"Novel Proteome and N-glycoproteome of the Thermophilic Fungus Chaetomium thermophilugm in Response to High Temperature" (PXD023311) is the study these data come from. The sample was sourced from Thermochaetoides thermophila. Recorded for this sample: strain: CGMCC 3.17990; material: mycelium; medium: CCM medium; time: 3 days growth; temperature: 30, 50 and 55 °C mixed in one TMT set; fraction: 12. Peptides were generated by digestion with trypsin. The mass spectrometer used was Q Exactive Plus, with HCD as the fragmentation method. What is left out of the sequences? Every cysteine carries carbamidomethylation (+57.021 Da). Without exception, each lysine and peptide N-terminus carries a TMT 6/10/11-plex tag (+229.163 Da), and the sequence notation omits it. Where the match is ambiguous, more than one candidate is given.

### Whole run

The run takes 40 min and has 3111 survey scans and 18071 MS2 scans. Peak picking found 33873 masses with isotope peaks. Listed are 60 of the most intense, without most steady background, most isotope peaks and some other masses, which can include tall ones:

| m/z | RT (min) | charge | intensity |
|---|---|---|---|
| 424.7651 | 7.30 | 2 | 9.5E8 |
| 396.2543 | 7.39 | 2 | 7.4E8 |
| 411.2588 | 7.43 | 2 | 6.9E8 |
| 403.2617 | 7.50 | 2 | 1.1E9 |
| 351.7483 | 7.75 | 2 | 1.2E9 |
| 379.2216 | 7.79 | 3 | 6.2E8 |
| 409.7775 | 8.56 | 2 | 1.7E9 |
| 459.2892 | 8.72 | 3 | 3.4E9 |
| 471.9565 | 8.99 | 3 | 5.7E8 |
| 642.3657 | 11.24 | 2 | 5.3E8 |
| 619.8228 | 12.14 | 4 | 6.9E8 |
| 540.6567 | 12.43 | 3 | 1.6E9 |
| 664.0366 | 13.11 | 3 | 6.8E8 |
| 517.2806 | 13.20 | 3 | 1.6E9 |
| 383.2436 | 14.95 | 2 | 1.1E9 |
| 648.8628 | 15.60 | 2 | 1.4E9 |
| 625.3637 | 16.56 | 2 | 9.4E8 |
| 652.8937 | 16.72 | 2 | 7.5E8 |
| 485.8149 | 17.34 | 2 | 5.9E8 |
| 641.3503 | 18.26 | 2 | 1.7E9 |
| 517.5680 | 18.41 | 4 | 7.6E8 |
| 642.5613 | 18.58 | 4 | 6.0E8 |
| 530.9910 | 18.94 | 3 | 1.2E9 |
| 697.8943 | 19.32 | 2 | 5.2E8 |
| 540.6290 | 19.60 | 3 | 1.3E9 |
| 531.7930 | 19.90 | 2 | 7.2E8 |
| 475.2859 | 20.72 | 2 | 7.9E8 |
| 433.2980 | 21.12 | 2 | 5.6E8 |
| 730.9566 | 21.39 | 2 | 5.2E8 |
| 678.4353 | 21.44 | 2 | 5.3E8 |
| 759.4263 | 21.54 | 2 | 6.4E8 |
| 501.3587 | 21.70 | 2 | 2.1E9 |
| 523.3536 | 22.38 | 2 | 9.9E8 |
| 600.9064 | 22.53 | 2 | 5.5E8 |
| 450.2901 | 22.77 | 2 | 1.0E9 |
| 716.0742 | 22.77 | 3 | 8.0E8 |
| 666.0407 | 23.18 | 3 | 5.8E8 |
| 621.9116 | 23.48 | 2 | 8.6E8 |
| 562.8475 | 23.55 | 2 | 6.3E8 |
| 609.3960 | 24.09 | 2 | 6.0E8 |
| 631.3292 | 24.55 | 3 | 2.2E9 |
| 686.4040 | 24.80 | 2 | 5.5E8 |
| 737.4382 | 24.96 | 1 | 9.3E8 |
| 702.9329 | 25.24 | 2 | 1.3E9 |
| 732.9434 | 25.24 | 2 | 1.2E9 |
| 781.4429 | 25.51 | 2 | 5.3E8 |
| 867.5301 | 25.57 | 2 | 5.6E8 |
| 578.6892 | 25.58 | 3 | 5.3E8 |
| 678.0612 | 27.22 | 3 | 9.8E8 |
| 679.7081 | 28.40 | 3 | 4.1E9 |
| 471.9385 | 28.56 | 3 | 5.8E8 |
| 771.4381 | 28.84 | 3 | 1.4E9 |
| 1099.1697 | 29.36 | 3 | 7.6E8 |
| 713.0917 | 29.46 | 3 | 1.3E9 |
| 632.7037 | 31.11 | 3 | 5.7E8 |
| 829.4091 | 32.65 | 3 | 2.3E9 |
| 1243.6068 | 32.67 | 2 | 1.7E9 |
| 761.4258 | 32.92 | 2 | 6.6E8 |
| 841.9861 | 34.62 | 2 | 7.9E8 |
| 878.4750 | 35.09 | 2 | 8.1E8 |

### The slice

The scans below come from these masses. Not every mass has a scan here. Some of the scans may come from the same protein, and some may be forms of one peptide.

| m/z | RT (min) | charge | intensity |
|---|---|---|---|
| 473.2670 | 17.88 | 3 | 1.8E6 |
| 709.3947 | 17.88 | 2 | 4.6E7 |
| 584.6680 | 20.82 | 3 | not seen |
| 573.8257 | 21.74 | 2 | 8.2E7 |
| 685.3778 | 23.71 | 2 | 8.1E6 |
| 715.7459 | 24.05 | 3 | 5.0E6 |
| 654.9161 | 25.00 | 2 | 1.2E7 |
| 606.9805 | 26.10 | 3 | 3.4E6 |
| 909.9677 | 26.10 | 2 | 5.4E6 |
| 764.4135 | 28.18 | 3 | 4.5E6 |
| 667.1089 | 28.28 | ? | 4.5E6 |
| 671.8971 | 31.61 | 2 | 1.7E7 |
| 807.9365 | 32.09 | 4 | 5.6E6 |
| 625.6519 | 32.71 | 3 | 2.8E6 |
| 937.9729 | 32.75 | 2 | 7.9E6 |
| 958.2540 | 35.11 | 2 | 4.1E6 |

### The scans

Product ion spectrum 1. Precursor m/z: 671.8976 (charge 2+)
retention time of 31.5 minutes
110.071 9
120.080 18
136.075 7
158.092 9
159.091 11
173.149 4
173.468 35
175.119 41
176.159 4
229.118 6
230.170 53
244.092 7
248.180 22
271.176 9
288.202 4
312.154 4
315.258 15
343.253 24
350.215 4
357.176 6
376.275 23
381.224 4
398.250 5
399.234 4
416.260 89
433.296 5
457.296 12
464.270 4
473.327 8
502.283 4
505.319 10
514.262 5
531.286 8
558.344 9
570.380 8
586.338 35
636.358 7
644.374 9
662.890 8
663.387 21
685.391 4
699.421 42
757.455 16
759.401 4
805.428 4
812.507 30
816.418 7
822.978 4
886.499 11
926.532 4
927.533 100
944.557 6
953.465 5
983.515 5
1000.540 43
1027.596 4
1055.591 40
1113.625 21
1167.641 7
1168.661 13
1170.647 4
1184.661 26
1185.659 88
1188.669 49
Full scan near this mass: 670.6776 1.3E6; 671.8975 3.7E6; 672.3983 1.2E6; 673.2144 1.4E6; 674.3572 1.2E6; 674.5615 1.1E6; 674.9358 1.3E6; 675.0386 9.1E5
Candidate peptides: {"LNELLDQIR": "99%"}
Fragment annotation:
158.092: y1-NH3
175.119: y1
229.118: internal LD
230.170: cleaved tag
244.092: internal NE
271.176: y2-NH3
288.202: y2
315.258: a1
343.253: b1
357.176: internal NEL
398.250: y3-H2O
399.234: y3-NH3
416.260: y3
457.296: b2
514.262: y4-NH3
531.286: y4
558.344: a3
586.338: b3
644.374: y5
662.890: prec-H2O(2+)
663.387: prec-NH3(2+)
699.421: b4
757.455: y6
812.507: b5
886.499: y7
927.533: b6
983.515: y8-NH3
1000.540: y8
1027.596: a7
1055.591: b7

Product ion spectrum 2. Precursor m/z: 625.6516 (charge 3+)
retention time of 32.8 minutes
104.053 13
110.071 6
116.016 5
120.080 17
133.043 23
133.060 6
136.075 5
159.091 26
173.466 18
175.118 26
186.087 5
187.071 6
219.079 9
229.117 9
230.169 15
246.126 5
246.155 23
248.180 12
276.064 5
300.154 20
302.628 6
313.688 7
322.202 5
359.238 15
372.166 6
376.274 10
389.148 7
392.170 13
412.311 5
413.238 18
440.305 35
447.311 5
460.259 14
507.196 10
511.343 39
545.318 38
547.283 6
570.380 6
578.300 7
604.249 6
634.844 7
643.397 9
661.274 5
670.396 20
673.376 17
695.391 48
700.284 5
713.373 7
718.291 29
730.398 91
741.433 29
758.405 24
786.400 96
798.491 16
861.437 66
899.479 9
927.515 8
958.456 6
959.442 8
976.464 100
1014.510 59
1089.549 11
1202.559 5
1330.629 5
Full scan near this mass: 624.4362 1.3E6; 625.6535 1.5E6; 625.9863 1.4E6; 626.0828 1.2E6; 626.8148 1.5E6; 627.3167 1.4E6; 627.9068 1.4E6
Candidate peptides: {"PLADCIDMGQWLAR": "99%"}
Fragment annotation:
104.053: M immonium
133.043: C(cam) immonium
159.091: W immonium
175.118: y1
186.087: internal GQ
187.071: internal AD
229.117: internal ID
230.169: cleaved tag
246.155: y2
276.064: internal DC
300.154: internal LAD
359.238: y3
372.166: internal GQW
389.148: internal DCI
412.311: a2
440.305: b2
511.343: b3
545.318: y4
673.376: y5
713.373: y6-NH3
730.398: y6
758.405: a5
786.400: b5
861.437: y7
899.479: b6
958.456: y8-H2O
959.442: y8-NH3
976.464: y8
1014.510: b7
1089.549: y9
1330.629: b10

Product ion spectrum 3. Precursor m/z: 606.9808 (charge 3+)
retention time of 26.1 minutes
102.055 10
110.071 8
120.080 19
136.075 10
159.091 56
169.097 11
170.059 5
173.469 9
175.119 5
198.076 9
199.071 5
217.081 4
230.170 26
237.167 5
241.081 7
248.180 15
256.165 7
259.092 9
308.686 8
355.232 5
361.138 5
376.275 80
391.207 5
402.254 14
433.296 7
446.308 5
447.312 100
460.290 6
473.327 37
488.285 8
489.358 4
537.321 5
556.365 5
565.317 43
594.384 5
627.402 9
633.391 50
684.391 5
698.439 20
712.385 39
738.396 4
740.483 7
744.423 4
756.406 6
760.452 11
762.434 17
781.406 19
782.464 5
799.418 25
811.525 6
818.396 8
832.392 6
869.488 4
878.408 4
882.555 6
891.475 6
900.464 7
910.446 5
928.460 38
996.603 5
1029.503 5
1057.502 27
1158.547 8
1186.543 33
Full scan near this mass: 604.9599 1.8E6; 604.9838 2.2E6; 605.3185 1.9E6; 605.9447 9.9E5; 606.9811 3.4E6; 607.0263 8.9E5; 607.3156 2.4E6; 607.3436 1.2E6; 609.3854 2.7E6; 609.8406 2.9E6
Candidate peptides: {"TAYFSEEEWAK": "99%"}
Fragment annotation:
102.055: E immonium
120.080: F immonium
136.075: Y immonium
159.091: W immonium
199.071: internal SE-H2O
217.081: internal SE
230.170: cleaved tag
241.081: internal EE-H2O
259.092: internal EE
308.686: y3-NH3(2+)
376.275: y1
402.254: b2
447.312: y2
537.321: a3
565.317: b3
633.391: y3
684.391: a4
712.385: b4
744.423: y4-H2O
762.434: y4
781.406: b5-H2O
799.418: b5
891.475: y5
900.464: a6
910.446: b6-H2O
928.460: b6
1029.503: a7
1057.502: b7
1158.547: a8
1186.543: b8

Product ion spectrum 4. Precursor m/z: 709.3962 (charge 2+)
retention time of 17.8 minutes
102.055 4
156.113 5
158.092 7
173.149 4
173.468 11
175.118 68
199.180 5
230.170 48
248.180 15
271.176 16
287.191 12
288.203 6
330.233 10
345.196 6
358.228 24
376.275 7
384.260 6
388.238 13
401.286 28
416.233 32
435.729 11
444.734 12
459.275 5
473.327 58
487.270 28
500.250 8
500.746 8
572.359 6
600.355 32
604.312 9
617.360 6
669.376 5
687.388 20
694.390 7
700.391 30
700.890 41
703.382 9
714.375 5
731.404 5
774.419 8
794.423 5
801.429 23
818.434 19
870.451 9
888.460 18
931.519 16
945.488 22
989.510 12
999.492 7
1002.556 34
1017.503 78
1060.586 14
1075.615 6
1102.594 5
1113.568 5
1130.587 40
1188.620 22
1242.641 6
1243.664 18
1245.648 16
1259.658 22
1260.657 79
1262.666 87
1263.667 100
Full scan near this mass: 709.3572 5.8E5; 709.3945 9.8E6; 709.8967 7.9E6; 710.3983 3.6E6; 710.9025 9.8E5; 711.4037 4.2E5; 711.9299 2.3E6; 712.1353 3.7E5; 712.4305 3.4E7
Candidate peptides: {"GEALSNSELIR": "99%"}
Fragment annotation:
102.055: E immonium
158.092: y1-NH3
175.118: y1
230.170: cleaved tag
271.176: y2-NH3
287.191: b1
288.203: y2
384.260: y3-NH3
388.238: a2
401.286: y3
416.233: b2
459.275: a3
487.270: b3
572.359: a4
600.355: b4
617.360: y5
669.376: b5-H2O
687.388: b5
700.391: prec-H2O(2+)
700.890: prec-H2O(2+) M+1
714.375: y6-NH3
731.404: y6
801.429: b6
818.434: y7
870.451: b7-H2O
888.460: b7
931.519: y8
989.510: a8
999.492: b8-H2O
1002.556: y9
1017.503: b8
1102.594: a9
1113.568: b9-NH3
1130.587: b9
1243.664: b10

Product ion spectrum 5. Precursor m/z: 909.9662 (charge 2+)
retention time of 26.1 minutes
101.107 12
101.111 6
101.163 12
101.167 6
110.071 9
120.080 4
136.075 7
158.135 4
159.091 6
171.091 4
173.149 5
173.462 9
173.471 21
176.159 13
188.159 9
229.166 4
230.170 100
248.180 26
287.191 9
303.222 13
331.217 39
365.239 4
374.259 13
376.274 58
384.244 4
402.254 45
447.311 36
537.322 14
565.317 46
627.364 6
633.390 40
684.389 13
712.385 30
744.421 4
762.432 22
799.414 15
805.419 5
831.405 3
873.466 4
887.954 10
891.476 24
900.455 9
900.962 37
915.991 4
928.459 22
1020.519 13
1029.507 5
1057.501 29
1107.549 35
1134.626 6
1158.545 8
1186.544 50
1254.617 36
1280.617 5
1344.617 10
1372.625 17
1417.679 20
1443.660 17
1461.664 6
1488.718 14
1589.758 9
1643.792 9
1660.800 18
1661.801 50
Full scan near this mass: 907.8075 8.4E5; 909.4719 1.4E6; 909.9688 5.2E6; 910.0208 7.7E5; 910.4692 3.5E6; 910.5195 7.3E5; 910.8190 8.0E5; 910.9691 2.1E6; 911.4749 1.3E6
Same neutral mass as scan 3, at another charge and at about the same time. Shared peaks include that scan's b6, b7, b8, y1, y2, y3, y4 and y5.
Candidate peptides: {"TAYFSEEEWAK": "99%"}
Fragment annotation:
120.080: F immonium
136.075: Y immonium
159.091: W immonium
230.170: cleaved tag
303.222: a1
331.217: b1
374.259: a2
376.274: y1
384.244: b2-H2O
402.254: b2
447.311: y2
537.322: a3
565.317: b3
633.390: y3
684.389: a4
712.385: b4
744.421: y4-H2O
762.432: y4
799.414: b5
873.466: y5-H2O
891.476: y5
900.962: prec-H2O(2+)
928.459: b6
1020.519: y6
1029.507: a7
1057.501: b7
1107.549: y7
1158.545: a8
1186.544: b8
1254.617: y8
1372.625: b9
1417.679: y9
1443.660: b10
1488.718: y10

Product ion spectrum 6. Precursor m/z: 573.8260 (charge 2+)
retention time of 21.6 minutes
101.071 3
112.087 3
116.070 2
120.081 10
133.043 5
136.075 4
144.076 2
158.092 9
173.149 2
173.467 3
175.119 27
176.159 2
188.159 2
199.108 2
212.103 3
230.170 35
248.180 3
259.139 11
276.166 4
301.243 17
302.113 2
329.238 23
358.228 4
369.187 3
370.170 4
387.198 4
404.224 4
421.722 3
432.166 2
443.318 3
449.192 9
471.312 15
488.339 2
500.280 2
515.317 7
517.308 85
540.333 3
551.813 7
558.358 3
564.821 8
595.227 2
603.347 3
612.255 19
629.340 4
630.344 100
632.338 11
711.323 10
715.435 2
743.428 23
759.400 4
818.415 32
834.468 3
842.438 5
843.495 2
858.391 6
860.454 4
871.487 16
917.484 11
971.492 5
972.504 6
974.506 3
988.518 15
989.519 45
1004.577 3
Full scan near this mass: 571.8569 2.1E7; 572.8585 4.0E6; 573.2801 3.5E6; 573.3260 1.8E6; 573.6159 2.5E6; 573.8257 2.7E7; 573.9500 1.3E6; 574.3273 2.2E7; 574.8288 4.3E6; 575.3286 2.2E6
Candidate peptides: {"VWDIQTR": "99%"}
Fragment annotation:
101.071: Q immonium
112.087: R-NH3 immonium
158.092: y1-NH3
175.119: y1
230.170: cleaved tag
259.139: y2-NH3
276.166: y2
301.243: a1
302.113: internal WD
329.238: b1
387.198: y3-NH3
404.224: y3
500.280: y4-NH3
515.317: b2
517.308: y4
564.821: prec-H2O(2+)
630.344: b3
632.338: y5
715.435: a4
743.428: b4
818.415: y6
843.495: a5
871.487: b5

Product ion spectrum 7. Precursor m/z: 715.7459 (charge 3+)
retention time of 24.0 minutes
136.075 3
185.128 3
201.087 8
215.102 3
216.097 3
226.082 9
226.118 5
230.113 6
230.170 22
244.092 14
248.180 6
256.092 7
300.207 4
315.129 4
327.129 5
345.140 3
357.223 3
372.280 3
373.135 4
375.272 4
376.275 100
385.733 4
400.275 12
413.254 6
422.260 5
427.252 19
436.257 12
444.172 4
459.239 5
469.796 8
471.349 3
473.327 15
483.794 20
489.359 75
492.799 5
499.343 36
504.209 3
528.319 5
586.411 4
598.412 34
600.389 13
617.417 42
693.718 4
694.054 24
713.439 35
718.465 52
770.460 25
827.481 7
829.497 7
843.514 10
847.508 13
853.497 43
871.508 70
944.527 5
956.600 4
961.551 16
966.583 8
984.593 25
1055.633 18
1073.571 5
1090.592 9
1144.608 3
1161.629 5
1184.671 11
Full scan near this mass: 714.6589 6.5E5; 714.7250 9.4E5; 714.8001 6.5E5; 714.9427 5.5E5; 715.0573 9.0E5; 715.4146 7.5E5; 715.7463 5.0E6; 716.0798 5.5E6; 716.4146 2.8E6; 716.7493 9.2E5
Candidate peptides: {"GIVVDGTLAENETQIK": "90%"}
Fragment annotation:
185.128: internal LA
201.087: internal AE
215.102: internal VD
216.097: internal EN-CO
226.082: internal EN-H2O
230.113: internal TQ
230.170: cleaved tag
244.092: internal EN
315.129: internal AEN
327.129: internal NET-H2O
345.140: internal NET
372.280: a2
373.135: internal ENE
376.275: y1
400.275: b2
427.252: internal IVVD
444.172: internal AENE
471.349: a3
489.359: y2
499.343: b3
598.412: b4
600.389: y3-NH3
617.417: y3
713.439: b5
718.465: y4
770.460: b6
829.497: y5-H2O
843.514: a7
847.508: y5
853.497: b7-H2O
871.508: b7
944.527: y6-NH3
956.600: a8
961.551: y6
966.583: b8-H2O
984.593: b8
1055.633: b9
1073.571: y7-NH3
1090.592: y7
1144.608: y8-NH3
1161.629: y8
1184.671: b10

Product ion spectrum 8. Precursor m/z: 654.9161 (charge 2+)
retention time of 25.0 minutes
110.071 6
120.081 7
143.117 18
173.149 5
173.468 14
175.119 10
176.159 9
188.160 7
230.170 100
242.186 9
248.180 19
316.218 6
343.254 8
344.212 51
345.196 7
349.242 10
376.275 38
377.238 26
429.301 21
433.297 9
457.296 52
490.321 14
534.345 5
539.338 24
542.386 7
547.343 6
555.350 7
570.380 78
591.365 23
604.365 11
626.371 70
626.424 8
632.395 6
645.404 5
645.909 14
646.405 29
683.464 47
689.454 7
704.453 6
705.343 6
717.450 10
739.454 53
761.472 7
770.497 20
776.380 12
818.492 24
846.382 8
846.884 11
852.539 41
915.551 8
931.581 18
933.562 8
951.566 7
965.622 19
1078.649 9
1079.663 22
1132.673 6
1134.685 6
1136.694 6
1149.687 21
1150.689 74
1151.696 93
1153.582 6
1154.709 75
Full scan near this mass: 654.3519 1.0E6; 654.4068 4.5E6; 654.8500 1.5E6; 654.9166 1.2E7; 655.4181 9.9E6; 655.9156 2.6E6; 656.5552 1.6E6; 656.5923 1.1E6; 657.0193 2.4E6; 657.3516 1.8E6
Candidate peptides: {"NLLISYK": "99%"}
Fragment annotation:
230.170: cleaved tag
316.218: a1
344.212: b1
376.275: y1
429.301: a2
457.296: b2
539.338: y2
542.386: a3
570.380: b3
626.371: y3
645.909: prec-H2O(2+)
646.405: prec-NH3(2+)
683.464: b4
739.454: y4
770.497: b5
852.539: y5
915.551: b6-H2O
933.562: b6
965.622: y6

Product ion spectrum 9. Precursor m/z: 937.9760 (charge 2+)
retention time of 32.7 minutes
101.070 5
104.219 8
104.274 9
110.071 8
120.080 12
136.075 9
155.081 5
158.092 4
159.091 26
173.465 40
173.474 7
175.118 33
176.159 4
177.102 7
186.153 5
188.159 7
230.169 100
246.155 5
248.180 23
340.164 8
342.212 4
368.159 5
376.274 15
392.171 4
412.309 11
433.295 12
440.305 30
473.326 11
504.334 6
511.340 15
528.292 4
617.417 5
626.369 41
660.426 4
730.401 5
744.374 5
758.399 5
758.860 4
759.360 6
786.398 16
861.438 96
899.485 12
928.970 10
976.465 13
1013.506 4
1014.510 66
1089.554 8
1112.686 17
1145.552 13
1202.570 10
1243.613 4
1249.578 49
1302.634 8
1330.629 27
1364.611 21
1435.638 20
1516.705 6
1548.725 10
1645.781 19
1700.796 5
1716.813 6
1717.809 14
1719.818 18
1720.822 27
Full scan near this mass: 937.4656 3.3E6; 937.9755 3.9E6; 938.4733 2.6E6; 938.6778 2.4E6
Same neutral mass as scan 2, at another charge and at about the same time. Shared peaks include that scan's b7, b10, y1, y2, y6, y7, y8 and y9.
Candidate peptides: {"PLADCIDMGQWLAR": "99%"}
Fragment annotation:
101.070: Q immonium
158.092: y1-NH3
159.091: W immonium
175.118: y1
230.169: cleaved tag
246.155: y2
342.212: y3-NH3
412.309: a2
440.305: b2
511.340: b3
528.292: y4-NH3
626.369: b4
730.401: y6
758.399: a5
786.398: b5
861.438: y7
899.485: b6
928.970: prec-H2O(2+)
976.465: y8
1014.510: b7
1089.554: y9
1145.552: b8
1202.570: b9
1249.578: y10
1302.634: a10
1330.629: b10
1364.611: y11
1435.638: y12
1516.705: b11
1548.725: y13

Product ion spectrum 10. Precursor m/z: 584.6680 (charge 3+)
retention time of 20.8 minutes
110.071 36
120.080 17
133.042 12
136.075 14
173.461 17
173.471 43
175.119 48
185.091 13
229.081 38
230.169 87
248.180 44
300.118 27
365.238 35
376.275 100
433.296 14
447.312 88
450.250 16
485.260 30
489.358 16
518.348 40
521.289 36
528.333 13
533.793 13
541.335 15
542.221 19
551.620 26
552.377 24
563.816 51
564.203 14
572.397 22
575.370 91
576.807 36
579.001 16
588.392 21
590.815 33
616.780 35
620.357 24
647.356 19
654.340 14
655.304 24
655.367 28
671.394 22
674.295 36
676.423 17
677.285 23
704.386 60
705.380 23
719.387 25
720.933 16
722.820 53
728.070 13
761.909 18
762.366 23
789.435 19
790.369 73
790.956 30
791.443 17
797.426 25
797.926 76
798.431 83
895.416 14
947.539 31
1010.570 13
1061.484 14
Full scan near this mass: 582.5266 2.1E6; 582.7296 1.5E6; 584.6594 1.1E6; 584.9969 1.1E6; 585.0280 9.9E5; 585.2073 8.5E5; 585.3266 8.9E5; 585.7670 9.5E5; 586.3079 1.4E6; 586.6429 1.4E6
Candidate peptides: unassigned

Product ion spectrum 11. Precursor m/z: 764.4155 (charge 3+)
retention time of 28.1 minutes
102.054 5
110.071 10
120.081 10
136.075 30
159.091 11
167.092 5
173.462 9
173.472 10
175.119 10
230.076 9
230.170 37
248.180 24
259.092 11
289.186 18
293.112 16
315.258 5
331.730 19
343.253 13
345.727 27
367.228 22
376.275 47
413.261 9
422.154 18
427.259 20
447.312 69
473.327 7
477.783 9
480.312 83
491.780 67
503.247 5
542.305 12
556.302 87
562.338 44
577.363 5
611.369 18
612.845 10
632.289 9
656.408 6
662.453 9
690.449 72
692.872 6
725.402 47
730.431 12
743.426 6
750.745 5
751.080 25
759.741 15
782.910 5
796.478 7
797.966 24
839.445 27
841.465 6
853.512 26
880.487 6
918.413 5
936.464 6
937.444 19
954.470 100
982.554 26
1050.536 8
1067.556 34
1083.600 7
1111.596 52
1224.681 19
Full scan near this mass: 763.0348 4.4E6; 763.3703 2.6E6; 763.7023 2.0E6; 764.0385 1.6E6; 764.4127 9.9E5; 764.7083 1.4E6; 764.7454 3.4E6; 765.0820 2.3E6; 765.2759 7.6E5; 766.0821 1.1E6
Candidate peptides: {"HLPIYEELLN(+0.98)NYDAK": "90%", "HLPIYEELLNN(+0.98)YDAK": "10%"}
Fragment annotation under the best match:
102.054: E immonium
110.071: H immonium
136.075: Y immonium
230.076: internal N(+0.98)N
230.170: cleaved tag
259.092: internal EE
289.186: b3(2+)
293.112: internal YE
345.727: b4(2+)
367.228: b1
376.275: y1
422.154: internal YEE
427.259: b5(2+)
447.312: y2
480.312: b2
491.780: b6(2+)
503.247: internal PIYE
556.302: b7(2+)
562.338: y3
577.363: b3
612.845: b8(2+)
632.289: internal PIYEE
662.453: a4
690.449: b4
725.402: y4
839.445: y5
853.512: b5
936.464: y6-H2O
937.444: y6-NH3
954.470: y6
982.554: b6
1050.536: y7-NH3
1067.556: y7
1083.600: a7
1111.596: b7
1224.681: b8

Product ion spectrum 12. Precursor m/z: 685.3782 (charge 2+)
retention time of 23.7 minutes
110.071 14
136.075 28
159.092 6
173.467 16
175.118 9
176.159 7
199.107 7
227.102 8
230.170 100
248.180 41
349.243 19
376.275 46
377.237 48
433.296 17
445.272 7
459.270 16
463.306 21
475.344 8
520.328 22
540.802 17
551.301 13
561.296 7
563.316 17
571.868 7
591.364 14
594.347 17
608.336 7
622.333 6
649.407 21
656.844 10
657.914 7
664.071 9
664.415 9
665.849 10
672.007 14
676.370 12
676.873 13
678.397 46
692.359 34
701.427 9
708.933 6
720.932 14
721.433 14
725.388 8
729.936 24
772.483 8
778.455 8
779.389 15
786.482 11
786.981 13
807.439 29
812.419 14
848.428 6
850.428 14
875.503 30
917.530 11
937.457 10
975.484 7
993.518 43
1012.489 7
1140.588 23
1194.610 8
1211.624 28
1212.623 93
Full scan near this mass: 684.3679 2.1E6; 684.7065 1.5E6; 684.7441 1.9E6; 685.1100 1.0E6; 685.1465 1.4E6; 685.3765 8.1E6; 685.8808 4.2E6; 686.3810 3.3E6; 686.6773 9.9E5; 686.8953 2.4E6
Candidate peptides: {"FWESASGK": "99%"}
Fragment annotation:
159.092: W immonium
230.170: cleaved tag
349.243: a1
376.275: y1
377.237: b1
433.296: y2
520.328: y3
563.316: b2
591.364: y4
676.370: prec-H2O(2+)
676.873: prec-H2O(2+) M+1
678.397: y5
692.359: b3
779.389: b4
807.439: y6
850.428: b5
937.457: b6
993.518: y7

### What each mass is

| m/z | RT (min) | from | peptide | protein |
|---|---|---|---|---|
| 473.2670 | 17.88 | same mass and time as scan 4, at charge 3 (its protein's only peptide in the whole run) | GEALSNSELIR | Ubiquitin carboxyl-terminal hydrolase (G0SGY0) (rests on one peptide) |
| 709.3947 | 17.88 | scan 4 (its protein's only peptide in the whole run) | GEALSNSELIR | Ubiquitin carboxyl-terminal hydrolase (G0SGY0) (rests on one peptide) |
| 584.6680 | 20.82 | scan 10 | unknown | - |
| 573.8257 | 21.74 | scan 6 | VWDIQTR | Putative transcriptional repressor protein (G0SHJ3) |
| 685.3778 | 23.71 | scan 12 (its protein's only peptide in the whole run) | FWESASGK | Uncharacterized protein (G0S8T3) (rests on one peptide) |
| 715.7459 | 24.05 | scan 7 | GIVVDGTLAENETQIK | D-2-hydroxyglutarate dehydrogenase, mitochondrial (G0SHF5) |
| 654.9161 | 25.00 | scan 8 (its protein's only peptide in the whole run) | NLLISYK | Sidoreflexin (G0S425) (rests on one peptide) |
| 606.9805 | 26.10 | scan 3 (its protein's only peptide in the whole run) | TAYFSEEEWAK | alcohol O-acetyltransferase (G0SGI9) (rests on one peptide) |
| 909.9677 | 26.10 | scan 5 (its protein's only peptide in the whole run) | TAYFSEEEWAK | alcohol O-acetyltransferase (G0SGI9) (rests on one peptide) |
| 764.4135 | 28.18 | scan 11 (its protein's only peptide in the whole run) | HLPIYEELLN(+0.98)NYDAK (site uncertain) | Adenosine kinase (G0S4P9) (rests on one peptide) |
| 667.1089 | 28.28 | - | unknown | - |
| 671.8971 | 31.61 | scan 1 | LNELLDQIR | Putative transcriptional repressor protein (G0SHJ3) |
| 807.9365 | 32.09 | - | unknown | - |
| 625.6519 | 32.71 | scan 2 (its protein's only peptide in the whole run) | PLADCIDMGQWLAR | Adenosine kinase (G0S4P9) (rests on one peptide) |
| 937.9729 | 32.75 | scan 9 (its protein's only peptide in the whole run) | PLADCIDMGQWLAR | Adenosine kinase (G0S4P9) (rests on one peptide) |
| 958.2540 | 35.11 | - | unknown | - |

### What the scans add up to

- Scans 1 and 6: 2 peptides of Putative transcriptional repressor protein (CTHT_0070220, G0SHJ3, Chaetomium thermophilum). These scans cover residues 24-32 and 386-392 of its 624 residues.
- Scans 2, 9 and 11: 2 peptides of Adenosine kinase (CTHT_0023100, G0S4P9, Chaetomium thermophilum). These scans cover residues 45-59 and 314-327 of its 348 residues.